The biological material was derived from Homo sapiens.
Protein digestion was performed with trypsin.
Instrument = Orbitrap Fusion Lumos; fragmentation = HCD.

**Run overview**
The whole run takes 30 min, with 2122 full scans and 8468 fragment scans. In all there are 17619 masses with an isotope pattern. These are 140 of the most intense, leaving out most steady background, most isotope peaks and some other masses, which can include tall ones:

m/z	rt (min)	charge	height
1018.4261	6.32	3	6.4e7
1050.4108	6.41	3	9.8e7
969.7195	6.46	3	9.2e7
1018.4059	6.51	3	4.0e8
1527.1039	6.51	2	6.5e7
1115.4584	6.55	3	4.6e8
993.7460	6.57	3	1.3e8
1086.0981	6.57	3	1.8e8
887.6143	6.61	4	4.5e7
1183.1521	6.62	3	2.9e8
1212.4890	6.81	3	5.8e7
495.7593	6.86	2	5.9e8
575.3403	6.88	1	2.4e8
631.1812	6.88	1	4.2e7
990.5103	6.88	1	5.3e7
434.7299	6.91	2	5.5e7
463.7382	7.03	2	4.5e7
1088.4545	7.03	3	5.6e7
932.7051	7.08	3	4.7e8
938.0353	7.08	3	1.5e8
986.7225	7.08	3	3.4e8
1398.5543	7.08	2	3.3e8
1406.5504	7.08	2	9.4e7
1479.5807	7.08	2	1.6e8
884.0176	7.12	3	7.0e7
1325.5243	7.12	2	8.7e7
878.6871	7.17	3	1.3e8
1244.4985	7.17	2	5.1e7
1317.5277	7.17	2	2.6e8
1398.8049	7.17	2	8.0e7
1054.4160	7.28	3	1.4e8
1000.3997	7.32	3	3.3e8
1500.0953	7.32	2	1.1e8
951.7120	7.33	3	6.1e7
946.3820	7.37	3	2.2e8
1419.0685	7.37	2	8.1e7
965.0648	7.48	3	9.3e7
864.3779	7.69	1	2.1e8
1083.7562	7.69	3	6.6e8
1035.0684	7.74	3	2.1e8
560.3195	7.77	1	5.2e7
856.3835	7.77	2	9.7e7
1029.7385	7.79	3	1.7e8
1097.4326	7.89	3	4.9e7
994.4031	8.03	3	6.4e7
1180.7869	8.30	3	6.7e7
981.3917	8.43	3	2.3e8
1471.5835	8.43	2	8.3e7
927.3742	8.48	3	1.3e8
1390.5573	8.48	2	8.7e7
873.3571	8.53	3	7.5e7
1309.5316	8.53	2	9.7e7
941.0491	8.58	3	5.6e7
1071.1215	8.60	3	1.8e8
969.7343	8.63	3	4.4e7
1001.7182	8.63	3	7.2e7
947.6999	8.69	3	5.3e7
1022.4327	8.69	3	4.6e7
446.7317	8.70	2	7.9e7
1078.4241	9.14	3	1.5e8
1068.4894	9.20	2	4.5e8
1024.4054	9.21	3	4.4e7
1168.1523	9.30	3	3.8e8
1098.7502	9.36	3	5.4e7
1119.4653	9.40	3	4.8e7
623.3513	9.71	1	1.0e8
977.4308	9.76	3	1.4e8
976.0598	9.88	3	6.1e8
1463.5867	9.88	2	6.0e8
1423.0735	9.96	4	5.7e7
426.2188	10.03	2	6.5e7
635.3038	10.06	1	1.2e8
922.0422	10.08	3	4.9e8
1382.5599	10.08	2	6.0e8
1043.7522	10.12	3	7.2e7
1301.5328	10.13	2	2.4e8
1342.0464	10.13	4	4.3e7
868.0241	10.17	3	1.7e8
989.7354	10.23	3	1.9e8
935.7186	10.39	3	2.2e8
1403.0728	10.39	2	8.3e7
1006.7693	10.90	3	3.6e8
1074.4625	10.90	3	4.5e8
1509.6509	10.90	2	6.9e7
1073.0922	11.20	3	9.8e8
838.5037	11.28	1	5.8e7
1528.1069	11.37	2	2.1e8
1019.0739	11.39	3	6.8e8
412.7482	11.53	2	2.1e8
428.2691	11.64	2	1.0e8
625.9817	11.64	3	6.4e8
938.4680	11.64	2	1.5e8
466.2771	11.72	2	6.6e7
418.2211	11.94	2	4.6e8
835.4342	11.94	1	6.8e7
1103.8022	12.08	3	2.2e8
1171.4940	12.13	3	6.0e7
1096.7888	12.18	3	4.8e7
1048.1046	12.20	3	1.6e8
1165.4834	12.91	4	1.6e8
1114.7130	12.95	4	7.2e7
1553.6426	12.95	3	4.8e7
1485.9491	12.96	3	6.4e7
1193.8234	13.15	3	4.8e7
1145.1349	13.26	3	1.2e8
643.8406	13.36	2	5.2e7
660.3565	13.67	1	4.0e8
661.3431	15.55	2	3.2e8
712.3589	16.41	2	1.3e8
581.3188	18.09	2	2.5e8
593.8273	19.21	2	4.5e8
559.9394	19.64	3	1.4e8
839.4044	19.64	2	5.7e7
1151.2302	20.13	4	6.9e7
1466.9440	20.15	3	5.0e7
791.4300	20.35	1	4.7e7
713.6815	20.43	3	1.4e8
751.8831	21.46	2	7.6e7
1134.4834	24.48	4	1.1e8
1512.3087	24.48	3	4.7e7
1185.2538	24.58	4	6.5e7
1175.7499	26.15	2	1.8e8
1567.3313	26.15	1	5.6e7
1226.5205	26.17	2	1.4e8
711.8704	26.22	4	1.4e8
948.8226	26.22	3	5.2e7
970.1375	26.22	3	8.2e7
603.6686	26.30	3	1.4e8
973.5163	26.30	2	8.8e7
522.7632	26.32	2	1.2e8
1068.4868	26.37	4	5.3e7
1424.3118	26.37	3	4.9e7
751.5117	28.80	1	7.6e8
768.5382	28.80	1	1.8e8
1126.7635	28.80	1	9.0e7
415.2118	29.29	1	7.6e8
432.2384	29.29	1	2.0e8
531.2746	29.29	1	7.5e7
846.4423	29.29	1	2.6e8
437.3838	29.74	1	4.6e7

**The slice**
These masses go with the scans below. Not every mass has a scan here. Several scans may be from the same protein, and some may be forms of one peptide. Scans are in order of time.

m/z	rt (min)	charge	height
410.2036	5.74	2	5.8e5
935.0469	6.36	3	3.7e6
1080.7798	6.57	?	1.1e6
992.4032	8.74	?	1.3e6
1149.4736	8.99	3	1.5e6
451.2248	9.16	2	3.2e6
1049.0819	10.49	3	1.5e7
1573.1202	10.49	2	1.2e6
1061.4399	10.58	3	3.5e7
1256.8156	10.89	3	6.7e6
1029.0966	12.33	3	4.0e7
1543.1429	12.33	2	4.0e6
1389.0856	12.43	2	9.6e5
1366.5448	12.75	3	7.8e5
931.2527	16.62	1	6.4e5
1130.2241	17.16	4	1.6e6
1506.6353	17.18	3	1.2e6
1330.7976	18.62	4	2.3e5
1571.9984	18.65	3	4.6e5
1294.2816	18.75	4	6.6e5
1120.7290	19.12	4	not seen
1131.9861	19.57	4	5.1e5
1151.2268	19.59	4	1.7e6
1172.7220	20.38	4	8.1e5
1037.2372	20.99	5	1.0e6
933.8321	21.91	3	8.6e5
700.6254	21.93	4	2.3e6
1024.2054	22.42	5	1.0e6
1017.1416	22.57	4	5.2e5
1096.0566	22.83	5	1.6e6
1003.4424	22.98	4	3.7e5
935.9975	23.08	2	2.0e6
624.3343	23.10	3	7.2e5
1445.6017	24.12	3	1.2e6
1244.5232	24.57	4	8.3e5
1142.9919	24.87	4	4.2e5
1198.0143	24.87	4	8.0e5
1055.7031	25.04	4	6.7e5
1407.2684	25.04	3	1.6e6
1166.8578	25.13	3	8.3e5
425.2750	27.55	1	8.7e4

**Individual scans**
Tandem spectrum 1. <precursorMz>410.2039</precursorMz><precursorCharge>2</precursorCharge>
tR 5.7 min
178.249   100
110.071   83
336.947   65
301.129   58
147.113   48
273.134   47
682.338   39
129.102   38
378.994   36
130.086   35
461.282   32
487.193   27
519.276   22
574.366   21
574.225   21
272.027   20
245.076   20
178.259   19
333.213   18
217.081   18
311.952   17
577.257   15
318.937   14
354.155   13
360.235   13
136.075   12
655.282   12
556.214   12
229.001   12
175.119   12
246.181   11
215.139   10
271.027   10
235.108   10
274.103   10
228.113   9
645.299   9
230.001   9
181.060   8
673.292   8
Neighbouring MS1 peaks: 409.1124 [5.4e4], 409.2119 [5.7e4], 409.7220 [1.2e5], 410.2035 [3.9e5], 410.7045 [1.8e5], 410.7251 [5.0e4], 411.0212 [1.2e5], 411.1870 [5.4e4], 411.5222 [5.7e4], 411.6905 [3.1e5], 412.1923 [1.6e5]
Assignment: HYADSVK
Reliability: very high, 98%
From: Probable non-functional immunoglobulin heavy variable 3-35 (IGHV3-35, A0A0C4DH35)
Fragment matches: 147.11 y1; 246.18 y2; 333.21 y3; 519.28 y5; 682.34 y6; 301.13 b2; 487.19 b4; 574.23 b5; 673.29 b6; 129.10 y1-H2O; 130.09 y1-NH3; 354.16 b3-H2O; 556.21 b5-H2O; 655.28 b6-H2O; 273.13 a2; 645.30 a6; 235.11 int(YA); 274.10 int(ADS); 110.07 imm. H; 136.08 imm. Y

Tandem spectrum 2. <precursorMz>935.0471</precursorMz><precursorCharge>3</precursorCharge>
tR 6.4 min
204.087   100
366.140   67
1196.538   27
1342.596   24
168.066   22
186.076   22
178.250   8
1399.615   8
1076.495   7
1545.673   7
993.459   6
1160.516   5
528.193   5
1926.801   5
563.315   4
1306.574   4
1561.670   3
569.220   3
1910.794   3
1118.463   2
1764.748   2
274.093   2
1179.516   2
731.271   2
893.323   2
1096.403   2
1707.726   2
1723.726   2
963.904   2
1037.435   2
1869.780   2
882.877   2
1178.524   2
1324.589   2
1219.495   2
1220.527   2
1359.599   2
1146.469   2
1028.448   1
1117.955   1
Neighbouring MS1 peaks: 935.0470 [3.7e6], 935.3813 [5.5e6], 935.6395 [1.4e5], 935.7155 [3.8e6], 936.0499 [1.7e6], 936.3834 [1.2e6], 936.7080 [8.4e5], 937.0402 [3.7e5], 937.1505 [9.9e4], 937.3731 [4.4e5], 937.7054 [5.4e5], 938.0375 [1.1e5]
Assignment: unassigned

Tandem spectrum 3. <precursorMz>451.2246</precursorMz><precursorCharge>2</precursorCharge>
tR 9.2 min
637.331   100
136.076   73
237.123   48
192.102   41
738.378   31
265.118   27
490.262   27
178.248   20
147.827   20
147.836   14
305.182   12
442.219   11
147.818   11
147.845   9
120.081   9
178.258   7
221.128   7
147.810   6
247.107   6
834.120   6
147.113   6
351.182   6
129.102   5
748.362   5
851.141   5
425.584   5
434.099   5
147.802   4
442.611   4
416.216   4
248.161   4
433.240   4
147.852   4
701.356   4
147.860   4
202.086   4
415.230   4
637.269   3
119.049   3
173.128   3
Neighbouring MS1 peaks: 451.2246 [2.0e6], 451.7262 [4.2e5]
Assignment: unidentified

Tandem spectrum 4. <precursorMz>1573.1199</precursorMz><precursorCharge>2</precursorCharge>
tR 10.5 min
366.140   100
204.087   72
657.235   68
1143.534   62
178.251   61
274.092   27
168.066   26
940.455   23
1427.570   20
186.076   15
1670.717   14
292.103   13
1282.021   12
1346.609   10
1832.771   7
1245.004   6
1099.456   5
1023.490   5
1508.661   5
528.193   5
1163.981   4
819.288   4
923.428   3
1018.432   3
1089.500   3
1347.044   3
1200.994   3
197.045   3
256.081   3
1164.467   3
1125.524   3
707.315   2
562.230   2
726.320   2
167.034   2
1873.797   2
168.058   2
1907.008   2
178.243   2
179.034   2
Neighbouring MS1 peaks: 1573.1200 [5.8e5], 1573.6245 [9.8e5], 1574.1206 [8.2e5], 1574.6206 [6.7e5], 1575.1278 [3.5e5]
Assignment: TLFC(cam)N(HexNAc4Hex5NeuAc2)ASK
Reliability: high, 90%
From: C4b-binding protein beta chain (C4BPB, P20851)
Fragment matches: 726.32 y6; 707.32 b6; 562.23 y5-NH3; 168.07 HexNAc-2H2O oxonium; 186.08 HexNAc-H2O oxonium; 204.09 HexNAc oxonium; 274.09 NeuAc-H2O oxonium; 292.10 NeuAc oxonium; 366.14 HexHexNAc oxonium; 528.19 Hex2HexNAc oxonium; 657.24 HexHexNAcNeuAc oxonium; 940.46 Y0; 1143.53 Y1; 1346.61 Y2; 1508.66 Y3; 1670.72 Y4; 1832.77 Y5

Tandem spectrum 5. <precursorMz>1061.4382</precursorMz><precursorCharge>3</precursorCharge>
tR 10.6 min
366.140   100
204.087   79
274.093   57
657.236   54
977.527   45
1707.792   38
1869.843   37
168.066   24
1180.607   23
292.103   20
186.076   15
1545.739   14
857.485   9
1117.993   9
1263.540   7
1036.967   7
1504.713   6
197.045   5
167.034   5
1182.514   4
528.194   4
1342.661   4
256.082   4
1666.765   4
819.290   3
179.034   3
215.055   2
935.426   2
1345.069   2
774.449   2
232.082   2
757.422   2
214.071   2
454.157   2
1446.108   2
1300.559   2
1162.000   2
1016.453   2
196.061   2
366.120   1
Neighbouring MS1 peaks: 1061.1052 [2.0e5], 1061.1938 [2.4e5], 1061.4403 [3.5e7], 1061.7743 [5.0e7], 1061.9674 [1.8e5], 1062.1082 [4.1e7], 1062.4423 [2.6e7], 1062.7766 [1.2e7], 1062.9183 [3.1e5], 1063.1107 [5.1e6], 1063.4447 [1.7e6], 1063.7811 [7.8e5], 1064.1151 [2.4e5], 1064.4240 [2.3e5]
Assignment: no confident match

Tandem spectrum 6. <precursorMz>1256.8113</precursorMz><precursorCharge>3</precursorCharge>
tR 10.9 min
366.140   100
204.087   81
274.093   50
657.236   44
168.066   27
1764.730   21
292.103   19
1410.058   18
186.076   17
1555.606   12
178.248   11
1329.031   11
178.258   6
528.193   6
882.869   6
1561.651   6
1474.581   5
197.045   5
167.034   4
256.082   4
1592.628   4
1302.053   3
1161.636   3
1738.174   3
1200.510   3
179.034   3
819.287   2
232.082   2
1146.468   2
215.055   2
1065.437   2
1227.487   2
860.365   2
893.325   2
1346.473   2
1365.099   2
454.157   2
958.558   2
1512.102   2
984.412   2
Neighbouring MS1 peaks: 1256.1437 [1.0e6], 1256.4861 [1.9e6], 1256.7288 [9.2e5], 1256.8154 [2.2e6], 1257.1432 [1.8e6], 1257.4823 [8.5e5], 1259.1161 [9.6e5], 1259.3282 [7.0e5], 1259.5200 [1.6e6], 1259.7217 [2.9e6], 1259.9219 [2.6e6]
Assignment: not identified

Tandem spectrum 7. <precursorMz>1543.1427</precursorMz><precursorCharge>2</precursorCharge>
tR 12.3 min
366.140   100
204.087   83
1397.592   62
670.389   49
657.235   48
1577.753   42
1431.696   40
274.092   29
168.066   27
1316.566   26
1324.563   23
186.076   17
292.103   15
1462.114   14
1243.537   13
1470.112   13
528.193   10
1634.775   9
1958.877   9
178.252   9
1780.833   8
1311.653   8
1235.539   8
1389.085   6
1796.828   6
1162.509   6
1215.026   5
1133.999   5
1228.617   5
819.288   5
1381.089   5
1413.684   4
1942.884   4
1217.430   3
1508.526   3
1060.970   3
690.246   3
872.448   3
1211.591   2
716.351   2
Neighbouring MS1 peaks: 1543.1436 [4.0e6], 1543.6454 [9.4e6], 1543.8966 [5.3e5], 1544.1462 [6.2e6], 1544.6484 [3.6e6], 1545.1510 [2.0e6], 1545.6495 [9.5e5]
Assignment: EN(HexNAc3Hex5Fuc1NeuAc1)ISDPTSPLR
Reliability: high, 90%
From: Immunoglobulin J chain (JCHAIN, P01591)
Fragment matches: 670.39 y6; 872.45 y8; 168.07 HexNAc-2H2O oxonium; 186.08 HexNAc-H2O oxonium; 204.09 HexNAc oxonium; 274.09 NeuAc-H2O oxonium; 292.10 NeuAc oxonium; 366.14 HexHexNAc oxonium; 528.19 Hex2HexNAc oxonium; 657.24 HexHexNAcNeuAc oxonium; 716.35 Y1²⁺; 1060.97 Y5²⁺; 1228.62 Y0; 1431.70 Y1; 1577.75 Y1+Fuc; 1634.78 Y2; 1780.83 Y2+Fuc; 1796.83 Y3; 1958.88 Y4

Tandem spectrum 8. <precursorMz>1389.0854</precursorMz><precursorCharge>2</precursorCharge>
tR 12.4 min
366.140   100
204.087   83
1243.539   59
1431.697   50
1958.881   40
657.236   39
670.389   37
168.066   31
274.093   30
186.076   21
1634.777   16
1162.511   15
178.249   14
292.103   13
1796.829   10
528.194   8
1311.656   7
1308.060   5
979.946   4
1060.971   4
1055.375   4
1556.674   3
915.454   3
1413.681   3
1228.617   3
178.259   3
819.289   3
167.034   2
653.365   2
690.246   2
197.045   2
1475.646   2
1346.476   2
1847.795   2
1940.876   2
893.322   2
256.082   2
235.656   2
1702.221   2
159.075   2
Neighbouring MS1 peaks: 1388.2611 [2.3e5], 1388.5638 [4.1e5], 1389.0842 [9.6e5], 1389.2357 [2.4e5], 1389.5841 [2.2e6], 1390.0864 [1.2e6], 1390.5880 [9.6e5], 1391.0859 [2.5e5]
Assignment: unassigned

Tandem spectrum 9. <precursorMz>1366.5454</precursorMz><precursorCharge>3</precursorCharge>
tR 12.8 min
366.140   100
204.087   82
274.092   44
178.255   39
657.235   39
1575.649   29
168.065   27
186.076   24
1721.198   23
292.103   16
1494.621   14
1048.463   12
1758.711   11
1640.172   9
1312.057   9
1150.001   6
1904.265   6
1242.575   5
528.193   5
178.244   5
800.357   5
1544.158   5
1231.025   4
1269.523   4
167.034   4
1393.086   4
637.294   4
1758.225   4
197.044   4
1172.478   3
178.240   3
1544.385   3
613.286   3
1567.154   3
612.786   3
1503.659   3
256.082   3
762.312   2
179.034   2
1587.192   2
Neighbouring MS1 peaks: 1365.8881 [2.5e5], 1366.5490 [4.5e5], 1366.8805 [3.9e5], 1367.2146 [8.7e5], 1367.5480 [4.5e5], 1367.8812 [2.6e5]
Assignment: unknown

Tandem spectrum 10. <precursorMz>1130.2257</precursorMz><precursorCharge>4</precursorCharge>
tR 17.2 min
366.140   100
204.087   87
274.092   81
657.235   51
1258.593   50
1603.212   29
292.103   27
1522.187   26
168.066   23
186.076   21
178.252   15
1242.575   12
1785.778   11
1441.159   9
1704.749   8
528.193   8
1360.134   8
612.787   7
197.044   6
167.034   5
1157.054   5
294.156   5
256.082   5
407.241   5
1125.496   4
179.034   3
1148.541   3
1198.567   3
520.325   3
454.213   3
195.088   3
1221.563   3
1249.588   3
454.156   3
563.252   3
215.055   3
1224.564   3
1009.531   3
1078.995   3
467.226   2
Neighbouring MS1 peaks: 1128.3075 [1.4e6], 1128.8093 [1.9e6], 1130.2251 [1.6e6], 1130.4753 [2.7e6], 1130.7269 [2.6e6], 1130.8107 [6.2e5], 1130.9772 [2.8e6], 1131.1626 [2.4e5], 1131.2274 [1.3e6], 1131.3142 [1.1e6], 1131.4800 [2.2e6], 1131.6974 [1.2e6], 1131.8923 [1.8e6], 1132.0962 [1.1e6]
Assignment: HGVIISSTVDTYEN(HexNAc4Hex5NeuAc2)GSSVEYR
Reliability: high, 90%
From: Coagulation factor XIII B chain (F13B, P05160)
Fragment matches: 467.23 y3; 195.09 b2; 294.16 b3; 407.24 b4; 520.33 b5; 1009.53 b10; 168.07 HexNAc-2H2O oxonium; 186.08 HexNAc-H2O oxonium; 204.09 HexNAc oxonium; 274.09 NeuAc-H2O oxonium; 292.10 NeuAc oxonium; 366.14 HexHexNAc oxonium; 528.19 Hex2HexNAc oxonium; 657.24 HexHexNAcNeuAc oxonium; 1157.05 Y0²⁺; 1258.59 Y1²⁺; 1360.13 Y2²⁺; 1441.16 Y3²⁺; 1522.19 Y4²⁺; 1603.21 Y5²⁺

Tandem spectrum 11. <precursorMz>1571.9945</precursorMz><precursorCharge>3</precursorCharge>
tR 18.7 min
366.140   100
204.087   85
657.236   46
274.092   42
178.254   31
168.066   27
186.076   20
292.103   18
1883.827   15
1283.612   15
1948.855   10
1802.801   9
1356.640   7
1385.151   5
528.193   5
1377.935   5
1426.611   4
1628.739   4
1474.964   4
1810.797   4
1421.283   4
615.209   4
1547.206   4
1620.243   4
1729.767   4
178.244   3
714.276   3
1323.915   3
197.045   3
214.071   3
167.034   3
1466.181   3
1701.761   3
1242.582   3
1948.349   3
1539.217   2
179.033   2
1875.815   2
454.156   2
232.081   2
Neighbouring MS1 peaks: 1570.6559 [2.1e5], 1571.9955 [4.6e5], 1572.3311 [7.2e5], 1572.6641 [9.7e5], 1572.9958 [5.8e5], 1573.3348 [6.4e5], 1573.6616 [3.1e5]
Assignment: unidentified

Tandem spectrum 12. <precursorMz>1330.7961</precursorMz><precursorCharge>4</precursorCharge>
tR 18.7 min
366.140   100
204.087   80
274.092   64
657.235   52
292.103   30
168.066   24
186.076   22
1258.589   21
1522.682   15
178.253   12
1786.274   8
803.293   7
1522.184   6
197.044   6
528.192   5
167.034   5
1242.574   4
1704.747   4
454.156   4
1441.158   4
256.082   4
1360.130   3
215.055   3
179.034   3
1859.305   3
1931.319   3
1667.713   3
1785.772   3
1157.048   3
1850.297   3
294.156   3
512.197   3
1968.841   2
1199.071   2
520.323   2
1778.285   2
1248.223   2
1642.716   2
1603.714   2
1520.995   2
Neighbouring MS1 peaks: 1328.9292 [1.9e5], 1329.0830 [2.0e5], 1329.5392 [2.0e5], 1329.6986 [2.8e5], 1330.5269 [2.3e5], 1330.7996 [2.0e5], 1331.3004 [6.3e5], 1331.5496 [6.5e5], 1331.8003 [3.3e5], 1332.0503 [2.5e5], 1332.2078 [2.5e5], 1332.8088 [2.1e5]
Assignment: no confident match

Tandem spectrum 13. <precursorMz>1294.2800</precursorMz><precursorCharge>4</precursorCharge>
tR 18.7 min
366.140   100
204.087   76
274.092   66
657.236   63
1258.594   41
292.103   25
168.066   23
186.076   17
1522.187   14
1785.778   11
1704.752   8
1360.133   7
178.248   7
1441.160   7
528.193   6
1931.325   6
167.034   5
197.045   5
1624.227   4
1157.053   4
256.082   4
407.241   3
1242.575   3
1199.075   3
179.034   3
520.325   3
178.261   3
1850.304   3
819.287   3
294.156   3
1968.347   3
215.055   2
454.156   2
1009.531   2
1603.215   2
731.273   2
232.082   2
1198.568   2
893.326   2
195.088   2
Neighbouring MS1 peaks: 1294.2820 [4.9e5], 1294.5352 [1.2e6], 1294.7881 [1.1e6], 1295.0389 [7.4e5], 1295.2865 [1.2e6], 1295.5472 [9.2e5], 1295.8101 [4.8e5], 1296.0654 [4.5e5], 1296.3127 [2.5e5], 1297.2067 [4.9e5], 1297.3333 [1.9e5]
Assignment: HGVIISSTVDTYEN(HexNAc5Hex6NeuAc3)GSSVEYR
Reliability: high, 90%
From: Coagulation factor XIII B chain (F13B, P05160)
Fragment matches: 195.09 b2; 294.16 b3; 407.24 b4; 520.33 b5; 1009.53 b10; 168.07 HexNAc-2H2O oxonium; 186.08 HexNAc-H2O oxonium; 204.09 HexNAc oxonium; 274.09 NeuAc-H2O oxonium; 292.10 NeuAc oxonium; 366.14 HexHexNAc oxonium; 528.19 Hex2HexNAc oxonium; 657.24 HexHexNAcNeuAc oxonium; 1157.05 Y0²⁺; 1258.59 Y1²⁺; 1360.13 Y2²⁺; 1441.16 Y3²⁺; 1522.19 Y4²⁺; 1603.22 Y5²⁺

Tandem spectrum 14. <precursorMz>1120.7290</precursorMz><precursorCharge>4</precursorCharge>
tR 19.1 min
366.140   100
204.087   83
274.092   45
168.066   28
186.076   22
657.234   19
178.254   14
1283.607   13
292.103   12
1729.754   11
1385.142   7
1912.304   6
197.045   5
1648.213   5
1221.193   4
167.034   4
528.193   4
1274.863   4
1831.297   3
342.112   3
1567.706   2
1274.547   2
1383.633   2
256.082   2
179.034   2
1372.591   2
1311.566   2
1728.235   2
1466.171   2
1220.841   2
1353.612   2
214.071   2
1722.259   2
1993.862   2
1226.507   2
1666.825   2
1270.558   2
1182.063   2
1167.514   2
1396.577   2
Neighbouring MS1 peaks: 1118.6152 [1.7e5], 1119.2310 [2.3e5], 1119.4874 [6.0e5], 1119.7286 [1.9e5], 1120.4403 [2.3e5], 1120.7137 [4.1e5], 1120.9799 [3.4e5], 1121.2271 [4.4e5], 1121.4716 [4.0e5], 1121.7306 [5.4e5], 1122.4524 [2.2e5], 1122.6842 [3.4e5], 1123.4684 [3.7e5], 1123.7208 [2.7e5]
Assignment: not identified

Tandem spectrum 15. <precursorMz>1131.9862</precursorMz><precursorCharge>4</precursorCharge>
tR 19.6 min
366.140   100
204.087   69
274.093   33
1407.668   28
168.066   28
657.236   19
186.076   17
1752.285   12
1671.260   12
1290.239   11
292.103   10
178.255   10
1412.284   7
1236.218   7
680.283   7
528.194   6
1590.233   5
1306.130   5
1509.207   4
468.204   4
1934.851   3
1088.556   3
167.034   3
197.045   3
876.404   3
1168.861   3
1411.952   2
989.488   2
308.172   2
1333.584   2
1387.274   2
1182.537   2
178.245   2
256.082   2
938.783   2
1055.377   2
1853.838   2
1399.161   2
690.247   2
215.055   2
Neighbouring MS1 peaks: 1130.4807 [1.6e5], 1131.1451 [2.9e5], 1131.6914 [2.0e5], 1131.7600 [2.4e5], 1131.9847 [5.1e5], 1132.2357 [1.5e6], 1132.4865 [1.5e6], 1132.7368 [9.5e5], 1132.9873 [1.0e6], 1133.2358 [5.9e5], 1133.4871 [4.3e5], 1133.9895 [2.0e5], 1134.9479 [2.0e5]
Assignment: LGHC(cam)PDPVLVNGEFSSSGPVN(HexNAc4Hex5NeuAc1)VSDK
Reliability: high, 90%
From: C4b-binding protein beta chain (C4BPB, P20851)
Fragment matches: 308.17 b3; 468.20 b4; 680.28 b6; 876.40 b8; 989.49 b9; 1088.56 b10; 1853.84 b18; 168.07 HexNAc-2H2O oxonium; 186.08 HexNAc-H2O oxonium; 204.09 HexNAc oxonium; 274.09 NeuAc-H2O oxonium; 292.10 NeuAc oxonium; 366.14 HexHexNAc oxonium; 528.19 Hex2HexNAc oxonium; 657.24 HexHexNAcNeuAc oxonium; 938.78 Y1³⁺; 1306.13 Y0²⁺; 1407.67 Y1²⁺; 1509.21 Y2²⁺; 1590.23 Y3²⁺; 1671.26 Y4²⁺; 1752.29 Y5²⁺

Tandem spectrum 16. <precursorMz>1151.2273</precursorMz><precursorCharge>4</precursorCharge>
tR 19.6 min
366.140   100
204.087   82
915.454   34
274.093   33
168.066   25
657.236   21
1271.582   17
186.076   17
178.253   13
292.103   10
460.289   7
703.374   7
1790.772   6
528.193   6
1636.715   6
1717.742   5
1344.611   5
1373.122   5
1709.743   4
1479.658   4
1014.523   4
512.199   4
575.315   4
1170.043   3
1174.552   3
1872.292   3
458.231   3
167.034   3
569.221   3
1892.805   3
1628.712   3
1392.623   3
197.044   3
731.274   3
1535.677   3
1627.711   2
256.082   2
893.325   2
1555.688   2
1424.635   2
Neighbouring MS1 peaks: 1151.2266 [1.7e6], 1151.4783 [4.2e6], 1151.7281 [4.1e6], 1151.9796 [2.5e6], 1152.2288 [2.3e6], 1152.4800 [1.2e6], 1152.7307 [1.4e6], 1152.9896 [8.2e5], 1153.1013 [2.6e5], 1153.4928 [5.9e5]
Assignment: GLTFQQN(HexNAc5Hex5Fuc1NeuAc1)ASSMC(cam)VPDQDTAIR
Reliability: high, 90%
From: Immunoglobulin heavy constant mu (IGHM, P01871) (or a close relative)
Fragment matches: 460.29 y4; 575.32 y5; 703.37 y6; 915.45 y8; 458.23 y8²⁺; 1014.52 y9; 1174.55 y10; 1392.62 y12; 1479.66 y13; 1424.64 b13; 1636.72 b15; 168.07 HexNAc-2H2O oxonium; 186.08 HexNAc-H2O oxonium; 204.09 HexNAc oxonium; 274.09 NeuAc-H2O oxonium; 292.10 NeuAc oxonium; 366.14 HexHexNAc oxonium; 512.20 HexHexNAcFuc oxonium; 528.19 Hex2HexNAc oxonium; 657.24 HexHexNAcNeuAc oxonium; 1170.04 Y0²⁺; 1271.58 Y1²⁺; 1344.61 Y1+Fuc²⁺; 1373.12 Y2²⁺

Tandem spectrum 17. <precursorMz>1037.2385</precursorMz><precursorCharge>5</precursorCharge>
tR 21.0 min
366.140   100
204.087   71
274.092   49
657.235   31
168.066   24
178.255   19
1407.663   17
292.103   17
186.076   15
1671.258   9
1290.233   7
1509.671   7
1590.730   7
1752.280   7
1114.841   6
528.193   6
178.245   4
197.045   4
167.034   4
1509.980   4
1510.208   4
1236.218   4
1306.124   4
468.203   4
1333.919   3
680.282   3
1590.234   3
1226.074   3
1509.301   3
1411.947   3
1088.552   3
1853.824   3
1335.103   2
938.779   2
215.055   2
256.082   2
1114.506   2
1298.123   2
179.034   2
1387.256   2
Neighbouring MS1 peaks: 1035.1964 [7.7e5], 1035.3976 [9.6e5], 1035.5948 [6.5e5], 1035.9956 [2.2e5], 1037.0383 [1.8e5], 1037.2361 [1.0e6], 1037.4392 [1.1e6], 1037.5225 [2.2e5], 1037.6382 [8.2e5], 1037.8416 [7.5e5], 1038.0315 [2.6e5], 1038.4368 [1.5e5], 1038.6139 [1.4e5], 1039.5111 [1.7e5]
Assignment: unknown

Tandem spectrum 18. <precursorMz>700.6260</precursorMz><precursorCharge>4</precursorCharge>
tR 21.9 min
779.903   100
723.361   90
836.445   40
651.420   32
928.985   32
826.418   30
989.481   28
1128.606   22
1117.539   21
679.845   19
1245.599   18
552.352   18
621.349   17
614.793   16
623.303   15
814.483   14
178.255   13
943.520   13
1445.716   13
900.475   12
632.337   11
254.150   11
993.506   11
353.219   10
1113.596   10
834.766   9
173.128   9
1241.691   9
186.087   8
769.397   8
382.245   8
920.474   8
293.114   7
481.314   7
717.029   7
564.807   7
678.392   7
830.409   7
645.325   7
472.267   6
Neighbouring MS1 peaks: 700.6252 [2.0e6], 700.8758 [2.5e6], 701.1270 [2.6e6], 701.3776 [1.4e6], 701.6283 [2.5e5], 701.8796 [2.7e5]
Assignment: GLKPGVVYEGQLISIQQYGHQEVTR
Reliability: very high, 99%
From: Fibronectin (FN1, P02751)
Fragment matches: 632.34 y5; 769.40 y6; 826.42 y7; 989.48 y8; 1117.54 y9; 1245.60 y10; 623.30 y10²⁺; 679.85 y11²⁺; 1445.72 y12; 723.36 y12²⁺; 779.90 y13²⁺; 836.45 y14²⁺; 900.48 y15²⁺; 928.99 y16²⁺; 993.51 y17²⁺; 717.03 y18³⁺; 552.35 b6; 651.42 b7; 814.48 b8; 943.52 b9; 472.27 b9²⁺; 1128.61 b11; 564.81 b11²⁺; 1241.69 b12; 621.35 b12²⁺; 614.79 y10-NH3²⁺; 920.47 y16-NH3²⁺; 186.09 int(GQ); 254.15 int(PGV); 293.11 int(YE); 353.22 int(PGVV); 382.25 int(KPGV); 645.33 int(PGVVYE)

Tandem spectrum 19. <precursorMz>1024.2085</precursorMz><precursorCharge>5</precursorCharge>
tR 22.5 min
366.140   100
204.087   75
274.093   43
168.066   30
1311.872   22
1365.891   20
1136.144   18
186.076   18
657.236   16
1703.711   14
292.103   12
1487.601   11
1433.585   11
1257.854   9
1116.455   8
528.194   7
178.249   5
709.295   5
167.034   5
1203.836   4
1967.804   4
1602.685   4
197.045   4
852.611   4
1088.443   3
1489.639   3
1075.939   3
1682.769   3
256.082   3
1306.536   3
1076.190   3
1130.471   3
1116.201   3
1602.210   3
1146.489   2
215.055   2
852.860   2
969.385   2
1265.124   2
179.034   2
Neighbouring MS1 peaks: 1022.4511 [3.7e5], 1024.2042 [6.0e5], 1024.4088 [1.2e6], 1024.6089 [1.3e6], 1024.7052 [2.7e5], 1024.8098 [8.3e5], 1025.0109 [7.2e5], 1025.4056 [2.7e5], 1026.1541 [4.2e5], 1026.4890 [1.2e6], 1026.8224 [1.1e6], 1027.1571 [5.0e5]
Assignment: no reliable match

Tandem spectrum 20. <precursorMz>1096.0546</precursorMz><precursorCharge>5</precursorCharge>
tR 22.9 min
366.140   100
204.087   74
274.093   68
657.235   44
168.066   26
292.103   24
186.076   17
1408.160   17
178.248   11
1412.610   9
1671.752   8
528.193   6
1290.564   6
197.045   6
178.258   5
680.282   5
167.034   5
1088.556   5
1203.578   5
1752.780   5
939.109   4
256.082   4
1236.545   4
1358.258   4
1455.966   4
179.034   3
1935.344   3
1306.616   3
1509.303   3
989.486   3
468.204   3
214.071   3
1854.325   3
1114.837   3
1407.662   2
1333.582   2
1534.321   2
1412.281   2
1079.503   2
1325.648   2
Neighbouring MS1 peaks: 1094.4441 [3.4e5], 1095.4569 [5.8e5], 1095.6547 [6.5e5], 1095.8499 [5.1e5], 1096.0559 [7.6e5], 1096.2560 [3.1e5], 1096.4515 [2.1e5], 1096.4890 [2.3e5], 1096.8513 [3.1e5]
Assignment: unidentified

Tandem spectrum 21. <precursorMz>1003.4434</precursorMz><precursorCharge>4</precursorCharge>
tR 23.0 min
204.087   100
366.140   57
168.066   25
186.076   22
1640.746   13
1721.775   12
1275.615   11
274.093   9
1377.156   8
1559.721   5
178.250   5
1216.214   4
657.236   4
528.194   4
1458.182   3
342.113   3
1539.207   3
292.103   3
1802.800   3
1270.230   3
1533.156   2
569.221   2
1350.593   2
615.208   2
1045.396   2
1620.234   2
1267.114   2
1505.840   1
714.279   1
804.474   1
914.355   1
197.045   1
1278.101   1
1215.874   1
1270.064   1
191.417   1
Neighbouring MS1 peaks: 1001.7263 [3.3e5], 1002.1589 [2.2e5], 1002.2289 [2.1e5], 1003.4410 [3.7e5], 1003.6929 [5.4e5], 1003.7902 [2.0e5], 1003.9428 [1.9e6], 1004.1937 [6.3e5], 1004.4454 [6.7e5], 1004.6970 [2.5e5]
Assignment: LAGKPTHVNVSVVMAEVDGTC(cam)Y plus an N-glycan near 1664 Da; its composition is open
Reliability: high, 90%
From: Isoform 1 of Immunoglobulin heavy constant alpha 1 (IGHA1, P01876-1)
Fragment matches: 342.11 y2; 615.21 y5; 714.28 y6; 914.36 y8; 1045.40 y9; 804.47 b8; 168.07 HexNAc-2H2O oxonium; 186.08 HexNAc-H2O oxonium; 204.09 HexNAc oxonium; 366.14 HexHexNAc oxonium; 528.19 Hex2HexNAc oxonium; 1275.62 Y1²⁺; 1377.16 Y2²⁺; 1458.18 Y3²⁺; 1539.21 Y4²⁺; 1620.23 Y5²⁺

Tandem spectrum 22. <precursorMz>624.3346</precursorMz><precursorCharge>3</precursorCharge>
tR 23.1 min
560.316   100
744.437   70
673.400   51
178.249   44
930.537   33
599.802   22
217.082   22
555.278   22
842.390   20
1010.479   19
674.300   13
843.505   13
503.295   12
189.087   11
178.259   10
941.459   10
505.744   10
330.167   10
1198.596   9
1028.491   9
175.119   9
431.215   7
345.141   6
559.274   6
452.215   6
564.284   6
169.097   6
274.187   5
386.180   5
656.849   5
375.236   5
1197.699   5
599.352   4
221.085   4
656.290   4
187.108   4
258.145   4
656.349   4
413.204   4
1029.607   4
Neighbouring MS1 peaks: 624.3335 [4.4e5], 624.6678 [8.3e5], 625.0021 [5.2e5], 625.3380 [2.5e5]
Assignment: SELTQDPAVSVALGQTVR
Reliability: very high, 99%
From: Immunoglobulin lambda variable 3-19 (IGLV3-19, P01714)
Fragment matches: 175.12 y1; 274.19 y2; 375.24 y3; 503.30 y4; 560.32 y5; 673.40 y6; 744.44 y7; 843.51 y8; 930.54 y9; 1029.61 y10; 1197.70 y12; 599.35 y12²⁺; 217.08 b2; 330.17 b3; 431.22 b4; 559.27 b5; 674.30 b6; 842.39 b8; 941.46 b9; 1028.49 b10; 1198.60 b12; 413.20 b4-H2O; 656.29 b6-H2O; 1010.48 b10-H2O; 189.09 a2; 169.10 int(PA); 187.11 int(VS); 258.15 int(AVS); 345.14 int(TQD)

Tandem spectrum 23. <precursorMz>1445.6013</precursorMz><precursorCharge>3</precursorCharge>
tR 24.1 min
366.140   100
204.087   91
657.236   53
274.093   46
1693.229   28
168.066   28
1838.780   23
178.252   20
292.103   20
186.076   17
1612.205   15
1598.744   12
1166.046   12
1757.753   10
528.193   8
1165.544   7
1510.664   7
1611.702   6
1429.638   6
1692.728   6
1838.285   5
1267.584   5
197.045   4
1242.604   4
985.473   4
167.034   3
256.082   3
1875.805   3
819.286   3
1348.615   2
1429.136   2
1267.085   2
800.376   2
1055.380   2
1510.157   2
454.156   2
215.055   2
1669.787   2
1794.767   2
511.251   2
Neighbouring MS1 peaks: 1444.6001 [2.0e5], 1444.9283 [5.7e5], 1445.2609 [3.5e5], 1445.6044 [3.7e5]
Assignment: ENLTAPGSDSAVFFEQGTTR carrying about 2206 Da of N-glycan of unsettled composition, taking the precursor as the M+2 isotope peak
Reliability: high, 90%
From: Ceruloplasmin (CP, P00450)
Fragment matches: 985.47 y8; 1242.60 y11; 1598.74 y15; 1669.79 y16; 511.25 b5-H2O; 168.07 HexNAc-2H2O oxonium; 186.08 HexNAc-H2O oxonium; 204.09 HexNAc oxonium; 274.09 NeuAc-H2O oxonium; 292.10 NeuAc oxonium; 366.14 HexHexNAc oxonium; 528.19 Hex2HexNAc oxonium; 657.24 HexHexNAcNeuAc oxonium; 1165.54 Y1²⁺; 1267.09 Y2²⁺; 1429.14 Y4²⁺; 1510.16 Y5²⁺; 1166.05 Y1²⁺+i; 1267.58 Y2²⁺+i; 1429.64 Y4²⁺+i; 1510.66 Y5²⁺+i

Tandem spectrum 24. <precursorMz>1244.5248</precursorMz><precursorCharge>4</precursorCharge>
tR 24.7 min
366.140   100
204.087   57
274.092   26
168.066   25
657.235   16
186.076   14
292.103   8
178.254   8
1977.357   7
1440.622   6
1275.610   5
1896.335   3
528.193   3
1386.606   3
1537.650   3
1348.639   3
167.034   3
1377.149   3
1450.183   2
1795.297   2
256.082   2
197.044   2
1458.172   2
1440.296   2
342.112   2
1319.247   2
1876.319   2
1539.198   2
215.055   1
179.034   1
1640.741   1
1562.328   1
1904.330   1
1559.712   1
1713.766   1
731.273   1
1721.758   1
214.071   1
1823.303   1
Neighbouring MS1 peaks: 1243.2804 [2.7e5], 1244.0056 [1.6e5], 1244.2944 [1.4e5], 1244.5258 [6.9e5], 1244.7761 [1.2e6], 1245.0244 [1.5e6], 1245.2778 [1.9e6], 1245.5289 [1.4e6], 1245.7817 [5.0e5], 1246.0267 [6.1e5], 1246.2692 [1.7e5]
Assignment: not identified

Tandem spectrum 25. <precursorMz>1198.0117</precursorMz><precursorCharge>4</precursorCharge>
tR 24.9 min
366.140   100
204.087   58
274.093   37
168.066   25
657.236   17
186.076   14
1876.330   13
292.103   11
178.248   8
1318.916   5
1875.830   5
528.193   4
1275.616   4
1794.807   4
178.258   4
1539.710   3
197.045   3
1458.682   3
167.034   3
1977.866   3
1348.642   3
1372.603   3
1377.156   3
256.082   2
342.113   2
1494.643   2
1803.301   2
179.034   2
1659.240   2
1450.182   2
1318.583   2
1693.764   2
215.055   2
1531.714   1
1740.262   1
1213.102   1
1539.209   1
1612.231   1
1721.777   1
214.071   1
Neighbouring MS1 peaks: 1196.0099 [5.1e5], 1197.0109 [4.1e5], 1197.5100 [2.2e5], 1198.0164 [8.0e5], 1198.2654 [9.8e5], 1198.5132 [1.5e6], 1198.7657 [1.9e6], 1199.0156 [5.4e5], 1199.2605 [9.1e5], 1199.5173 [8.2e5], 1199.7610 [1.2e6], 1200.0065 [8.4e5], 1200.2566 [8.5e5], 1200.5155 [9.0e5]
Assignment: not identified

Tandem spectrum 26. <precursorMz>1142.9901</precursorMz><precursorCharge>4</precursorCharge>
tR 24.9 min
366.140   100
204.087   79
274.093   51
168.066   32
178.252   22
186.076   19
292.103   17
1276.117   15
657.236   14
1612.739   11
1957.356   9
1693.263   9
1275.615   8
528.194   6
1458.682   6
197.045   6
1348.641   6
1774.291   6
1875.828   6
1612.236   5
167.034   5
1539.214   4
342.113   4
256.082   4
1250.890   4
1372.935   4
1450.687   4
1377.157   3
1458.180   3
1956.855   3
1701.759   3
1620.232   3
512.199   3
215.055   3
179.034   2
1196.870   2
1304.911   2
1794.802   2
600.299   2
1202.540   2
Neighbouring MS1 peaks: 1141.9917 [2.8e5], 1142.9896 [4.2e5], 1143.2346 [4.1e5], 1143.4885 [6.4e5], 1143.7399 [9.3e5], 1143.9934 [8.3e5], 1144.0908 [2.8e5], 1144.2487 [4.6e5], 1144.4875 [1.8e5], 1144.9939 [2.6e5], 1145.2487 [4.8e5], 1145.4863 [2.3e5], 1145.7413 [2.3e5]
Assignment: none found

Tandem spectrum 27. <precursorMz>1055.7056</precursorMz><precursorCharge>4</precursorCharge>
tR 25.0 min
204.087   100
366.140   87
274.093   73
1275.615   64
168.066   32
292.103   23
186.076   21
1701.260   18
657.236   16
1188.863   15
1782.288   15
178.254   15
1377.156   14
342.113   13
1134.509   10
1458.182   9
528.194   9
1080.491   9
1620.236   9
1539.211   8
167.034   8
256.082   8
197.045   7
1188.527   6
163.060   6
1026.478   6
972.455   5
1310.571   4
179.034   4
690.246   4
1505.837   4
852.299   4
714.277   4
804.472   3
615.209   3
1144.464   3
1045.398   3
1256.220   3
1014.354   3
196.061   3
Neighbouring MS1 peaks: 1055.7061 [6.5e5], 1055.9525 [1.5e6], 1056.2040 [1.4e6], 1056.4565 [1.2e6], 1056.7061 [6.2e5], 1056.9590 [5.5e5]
Assignment: LAGKPTHVN(HexNAc3Hex6NeuAc1)VSVVMAEVDGTC(cam)Y
Reliability: high, 90%
From: Isoform 1 of Immunoglobulin heavy constant alpha 1 (IGHA1, P01876-1)
Fragment matches: 342.11 y2; 615.21 y5; 714.28 y6; 1045.40 y9; 1144.46 y10; 804.47 b8; 168.07 HexNAc-2H2O oxonium; 186.08 HexNAc-H2O oxonium; 204.09 HexNAc oxonium; 274.09 NeuAc-H2O oxonium; 292.10 NeuAc oxonium; 366.14 HexHexNAc oxonium; 528.19 Hex2HexNAc oxonium; 657.24 HexHexNAcNeuAc oxonium; 972.46 Y3³⁺; 1026.48 Y4³⁺; 1080.49 Y5³⁺; 1275.62 Y1²⁺; 1377.16 Y2²⁺; 1458.18 Y3²⁺; 1539.21 Y4²⁺; 1620.24 Y5²⁺

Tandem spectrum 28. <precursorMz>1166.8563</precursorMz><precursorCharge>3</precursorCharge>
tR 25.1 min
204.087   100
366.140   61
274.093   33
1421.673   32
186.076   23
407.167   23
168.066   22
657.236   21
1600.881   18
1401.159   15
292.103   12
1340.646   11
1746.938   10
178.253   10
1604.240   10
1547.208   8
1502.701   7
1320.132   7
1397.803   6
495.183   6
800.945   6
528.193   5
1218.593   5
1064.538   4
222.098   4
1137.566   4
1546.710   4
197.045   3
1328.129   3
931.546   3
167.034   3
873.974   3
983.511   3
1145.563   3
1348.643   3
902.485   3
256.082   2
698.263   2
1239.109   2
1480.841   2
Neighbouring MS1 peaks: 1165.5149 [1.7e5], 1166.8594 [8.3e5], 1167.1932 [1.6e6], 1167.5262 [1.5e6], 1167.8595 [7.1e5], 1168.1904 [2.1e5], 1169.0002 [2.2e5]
Assignment: no confident match

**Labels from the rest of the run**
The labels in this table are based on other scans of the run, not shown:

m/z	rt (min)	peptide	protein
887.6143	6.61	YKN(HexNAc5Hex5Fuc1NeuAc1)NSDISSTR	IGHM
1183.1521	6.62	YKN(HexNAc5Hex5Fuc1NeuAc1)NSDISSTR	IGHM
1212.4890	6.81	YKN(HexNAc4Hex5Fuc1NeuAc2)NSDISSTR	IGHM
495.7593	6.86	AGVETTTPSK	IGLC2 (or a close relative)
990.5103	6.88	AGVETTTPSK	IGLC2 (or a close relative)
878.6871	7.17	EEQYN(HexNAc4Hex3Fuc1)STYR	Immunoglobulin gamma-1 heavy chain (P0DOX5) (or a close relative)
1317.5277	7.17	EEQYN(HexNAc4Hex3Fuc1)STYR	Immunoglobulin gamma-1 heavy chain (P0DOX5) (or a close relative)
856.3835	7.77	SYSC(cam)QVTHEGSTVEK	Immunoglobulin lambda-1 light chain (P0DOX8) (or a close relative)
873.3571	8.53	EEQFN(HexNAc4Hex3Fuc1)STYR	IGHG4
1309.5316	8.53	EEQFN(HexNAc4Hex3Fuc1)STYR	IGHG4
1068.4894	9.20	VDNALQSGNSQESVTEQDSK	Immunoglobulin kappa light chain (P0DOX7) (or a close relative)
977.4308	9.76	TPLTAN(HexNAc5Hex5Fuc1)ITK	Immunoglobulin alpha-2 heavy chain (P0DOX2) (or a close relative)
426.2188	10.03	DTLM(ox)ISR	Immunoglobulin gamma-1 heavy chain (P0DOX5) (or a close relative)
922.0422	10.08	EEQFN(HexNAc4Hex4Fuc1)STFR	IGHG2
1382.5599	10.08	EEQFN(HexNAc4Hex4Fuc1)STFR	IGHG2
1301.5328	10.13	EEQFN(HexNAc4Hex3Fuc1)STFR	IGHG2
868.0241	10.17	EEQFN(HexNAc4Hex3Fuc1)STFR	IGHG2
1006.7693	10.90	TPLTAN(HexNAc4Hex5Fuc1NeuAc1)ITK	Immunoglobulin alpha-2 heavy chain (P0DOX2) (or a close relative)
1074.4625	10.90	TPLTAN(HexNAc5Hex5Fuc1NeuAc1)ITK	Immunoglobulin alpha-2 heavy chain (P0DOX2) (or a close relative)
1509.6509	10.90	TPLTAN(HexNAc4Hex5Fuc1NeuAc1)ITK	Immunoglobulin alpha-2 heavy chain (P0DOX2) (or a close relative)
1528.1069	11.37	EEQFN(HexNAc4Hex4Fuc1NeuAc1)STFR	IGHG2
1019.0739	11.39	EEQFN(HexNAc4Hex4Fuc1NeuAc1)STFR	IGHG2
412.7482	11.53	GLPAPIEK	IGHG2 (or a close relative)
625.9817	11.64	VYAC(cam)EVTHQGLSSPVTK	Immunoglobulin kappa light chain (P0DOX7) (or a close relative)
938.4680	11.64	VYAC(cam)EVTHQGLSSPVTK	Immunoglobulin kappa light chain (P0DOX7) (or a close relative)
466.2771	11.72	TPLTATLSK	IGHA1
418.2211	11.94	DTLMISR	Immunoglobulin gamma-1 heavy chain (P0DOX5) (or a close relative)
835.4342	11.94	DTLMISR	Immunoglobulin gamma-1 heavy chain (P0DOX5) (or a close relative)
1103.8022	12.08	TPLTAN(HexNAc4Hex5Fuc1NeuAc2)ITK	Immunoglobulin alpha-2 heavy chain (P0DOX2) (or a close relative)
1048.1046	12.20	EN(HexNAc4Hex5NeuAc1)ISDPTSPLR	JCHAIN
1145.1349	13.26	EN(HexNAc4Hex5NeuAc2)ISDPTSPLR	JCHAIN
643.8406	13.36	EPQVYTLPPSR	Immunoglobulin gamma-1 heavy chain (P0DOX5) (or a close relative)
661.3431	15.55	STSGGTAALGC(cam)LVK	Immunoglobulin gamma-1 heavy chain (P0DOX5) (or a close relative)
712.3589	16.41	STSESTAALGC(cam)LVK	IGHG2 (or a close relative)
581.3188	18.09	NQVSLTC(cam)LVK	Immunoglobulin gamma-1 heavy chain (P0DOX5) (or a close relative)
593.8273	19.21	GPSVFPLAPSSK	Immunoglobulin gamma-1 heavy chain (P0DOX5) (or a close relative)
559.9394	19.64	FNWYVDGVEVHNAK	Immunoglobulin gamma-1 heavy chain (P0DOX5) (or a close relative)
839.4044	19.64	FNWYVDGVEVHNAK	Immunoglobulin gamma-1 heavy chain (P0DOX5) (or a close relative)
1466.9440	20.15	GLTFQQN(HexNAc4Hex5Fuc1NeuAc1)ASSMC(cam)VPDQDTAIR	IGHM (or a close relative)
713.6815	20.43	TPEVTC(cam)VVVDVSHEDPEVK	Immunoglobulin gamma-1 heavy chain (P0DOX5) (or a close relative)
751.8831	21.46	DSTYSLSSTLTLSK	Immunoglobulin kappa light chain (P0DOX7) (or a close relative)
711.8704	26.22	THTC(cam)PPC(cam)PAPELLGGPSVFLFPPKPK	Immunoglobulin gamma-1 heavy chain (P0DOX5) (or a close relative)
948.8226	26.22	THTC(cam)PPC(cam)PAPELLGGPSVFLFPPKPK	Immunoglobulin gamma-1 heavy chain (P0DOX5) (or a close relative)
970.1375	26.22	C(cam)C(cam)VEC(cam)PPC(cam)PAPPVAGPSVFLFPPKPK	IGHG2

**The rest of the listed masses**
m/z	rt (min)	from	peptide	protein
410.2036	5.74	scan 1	HYADSVK	IGHV3-35
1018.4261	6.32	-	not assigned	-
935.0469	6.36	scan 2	not assigned	-
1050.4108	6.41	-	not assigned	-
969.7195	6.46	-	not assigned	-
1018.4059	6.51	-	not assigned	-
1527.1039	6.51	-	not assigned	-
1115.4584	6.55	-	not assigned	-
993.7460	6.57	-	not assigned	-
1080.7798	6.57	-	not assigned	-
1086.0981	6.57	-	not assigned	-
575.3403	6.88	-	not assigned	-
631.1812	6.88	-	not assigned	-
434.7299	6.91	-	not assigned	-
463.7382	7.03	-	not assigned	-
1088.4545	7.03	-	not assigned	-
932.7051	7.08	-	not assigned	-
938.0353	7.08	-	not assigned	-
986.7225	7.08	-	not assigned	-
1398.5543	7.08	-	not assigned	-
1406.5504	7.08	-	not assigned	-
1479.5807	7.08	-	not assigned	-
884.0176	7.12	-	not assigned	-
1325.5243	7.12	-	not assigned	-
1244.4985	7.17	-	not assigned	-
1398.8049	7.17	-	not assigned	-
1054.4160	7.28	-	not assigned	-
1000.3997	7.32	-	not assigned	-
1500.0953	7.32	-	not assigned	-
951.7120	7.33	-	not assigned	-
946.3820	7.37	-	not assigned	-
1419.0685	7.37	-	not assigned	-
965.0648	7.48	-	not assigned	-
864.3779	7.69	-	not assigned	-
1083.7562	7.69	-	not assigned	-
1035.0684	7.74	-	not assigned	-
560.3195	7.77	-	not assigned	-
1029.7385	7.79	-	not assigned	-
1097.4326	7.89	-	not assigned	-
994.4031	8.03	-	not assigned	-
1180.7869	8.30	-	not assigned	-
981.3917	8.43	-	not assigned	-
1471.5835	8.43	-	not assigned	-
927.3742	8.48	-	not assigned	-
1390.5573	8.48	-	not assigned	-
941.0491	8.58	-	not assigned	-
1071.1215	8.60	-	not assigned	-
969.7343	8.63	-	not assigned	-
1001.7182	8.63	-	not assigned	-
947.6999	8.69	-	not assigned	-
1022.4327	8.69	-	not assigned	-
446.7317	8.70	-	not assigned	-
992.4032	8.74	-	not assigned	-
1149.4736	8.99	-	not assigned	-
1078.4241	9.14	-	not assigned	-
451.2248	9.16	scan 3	not assigned	-
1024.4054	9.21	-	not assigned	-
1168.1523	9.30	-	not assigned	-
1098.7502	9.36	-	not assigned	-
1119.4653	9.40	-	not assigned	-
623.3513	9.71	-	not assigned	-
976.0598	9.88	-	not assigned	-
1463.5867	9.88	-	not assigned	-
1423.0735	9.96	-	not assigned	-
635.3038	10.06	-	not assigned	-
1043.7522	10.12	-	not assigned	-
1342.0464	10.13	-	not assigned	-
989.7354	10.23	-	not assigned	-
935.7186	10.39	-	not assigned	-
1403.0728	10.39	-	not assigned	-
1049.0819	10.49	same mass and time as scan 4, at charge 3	TLFC(cam)N(HexNAc4Hex5NeuAc2)ASK	C4BPB
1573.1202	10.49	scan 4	TLFC(cam)N(HexNAc4Hex5NeuAc2)ASK	C4BPB
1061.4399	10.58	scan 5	not assigned	-
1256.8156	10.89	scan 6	not assigned	-
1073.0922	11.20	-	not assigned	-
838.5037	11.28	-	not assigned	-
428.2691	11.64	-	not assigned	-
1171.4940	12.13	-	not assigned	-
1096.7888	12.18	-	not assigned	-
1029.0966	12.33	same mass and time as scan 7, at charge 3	EN(HexNAc3Hex5Fuc1NeuAc1)ISDPTSPLR	JCHAIN
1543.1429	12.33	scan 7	EN(HexNAc3Hex5Fuc1NeuAc1)ISDPTSPLR	JCHAIN
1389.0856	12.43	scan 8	not assigned	-
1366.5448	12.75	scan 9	not assigned	-
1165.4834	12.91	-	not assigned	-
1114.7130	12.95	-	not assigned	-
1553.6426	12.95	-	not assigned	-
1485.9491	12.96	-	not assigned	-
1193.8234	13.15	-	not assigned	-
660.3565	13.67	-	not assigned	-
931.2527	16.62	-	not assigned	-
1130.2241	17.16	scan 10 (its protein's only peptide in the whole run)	HGVIISSTVDTYEN(HexNAc4Hex5NeuAc2)GSSVEYR	F13B (rests on one peptide)
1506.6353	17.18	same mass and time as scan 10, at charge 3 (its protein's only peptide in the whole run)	HGVIISSTVDTYEN(HexNAc4Hex5NeuAc2)GSSVEYR	F13B (rests on one peptide)
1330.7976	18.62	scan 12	not assigned	-
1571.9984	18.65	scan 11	not assigned	-
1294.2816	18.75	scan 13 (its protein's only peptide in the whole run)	HGVIISSTVDTYEN(HexNAc5Hex6NeuAc3)GSSVEYR	F13B (rests on one peptide)
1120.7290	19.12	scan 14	not assigned	-
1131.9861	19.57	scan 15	LGHC(cam)PDPVLVNGEFSSSGPVN(HexNAc4Hex5NeuAc1)VSDK	C4BPB
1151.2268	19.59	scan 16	GLTFQQN(HexNAc5Hex5Fuc1NeuAc1)ASSMC(cam)VPDQDTAIR	IGHM (or a close relative)
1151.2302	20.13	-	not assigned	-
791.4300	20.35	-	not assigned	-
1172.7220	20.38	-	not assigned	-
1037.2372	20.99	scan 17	not assigned	-
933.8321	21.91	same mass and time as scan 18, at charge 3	GLKPGVVYEGQLISIQQYGHQEVTR	FN1
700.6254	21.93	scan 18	GLKPGVVYEGQLISIQQYGHQEVTR	FN1
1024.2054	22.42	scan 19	not assigned	-
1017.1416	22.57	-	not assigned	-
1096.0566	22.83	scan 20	not assigned	-
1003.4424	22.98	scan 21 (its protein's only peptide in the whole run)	LAGKPTHVNVSVVMAEVDGTC(cam)Y, glycosylated (about 1664 Da of glycan, composition uncertain)	IGHA1 (rests on one peptide)
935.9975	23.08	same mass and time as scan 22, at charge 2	SELTQDPAVSVALGQTVR	IGLV3-19
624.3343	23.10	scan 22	SELTQDPAVSVALGQTVR	IGLV3-19
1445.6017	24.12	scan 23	ENLTAPGSDSAVFFEQGTTR with an N-glycan of about 2206 Da, composition not settled, taking the precursor as the M+2 isotope peak	CP
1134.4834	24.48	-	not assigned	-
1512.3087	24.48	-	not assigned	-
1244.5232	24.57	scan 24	not assigned	-
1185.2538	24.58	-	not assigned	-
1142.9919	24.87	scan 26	not assigned	-
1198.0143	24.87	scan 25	not assigned	-
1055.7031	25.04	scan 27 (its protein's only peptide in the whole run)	LAGKPTHVN(HexNAc3Hex6NeuAc1)VSVVMAEVDGTC(cam)Y	IGHA1 (rests on one peptide)
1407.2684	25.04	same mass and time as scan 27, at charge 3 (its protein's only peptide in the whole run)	LAGKPTHVN(HexNAc3Hex6NeuAc1)VSVVMAEVDGTC(cam)Y	IGHA1 (rests on one peptide)
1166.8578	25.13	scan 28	not assigned	-
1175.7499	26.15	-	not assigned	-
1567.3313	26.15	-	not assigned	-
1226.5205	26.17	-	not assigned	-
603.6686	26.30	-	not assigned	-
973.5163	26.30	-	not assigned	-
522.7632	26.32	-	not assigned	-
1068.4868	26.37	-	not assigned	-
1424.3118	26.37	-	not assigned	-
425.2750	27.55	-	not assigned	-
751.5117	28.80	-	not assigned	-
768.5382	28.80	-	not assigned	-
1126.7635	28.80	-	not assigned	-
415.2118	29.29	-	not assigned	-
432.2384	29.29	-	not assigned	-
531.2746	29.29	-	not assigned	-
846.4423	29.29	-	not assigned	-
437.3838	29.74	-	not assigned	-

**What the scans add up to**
- Scans 4 and 15: 2 peptides of C4b-binding protein beta chain (C4BPB, P20851). These scans cover residues 60-67 and 78-102 of its 252 residues.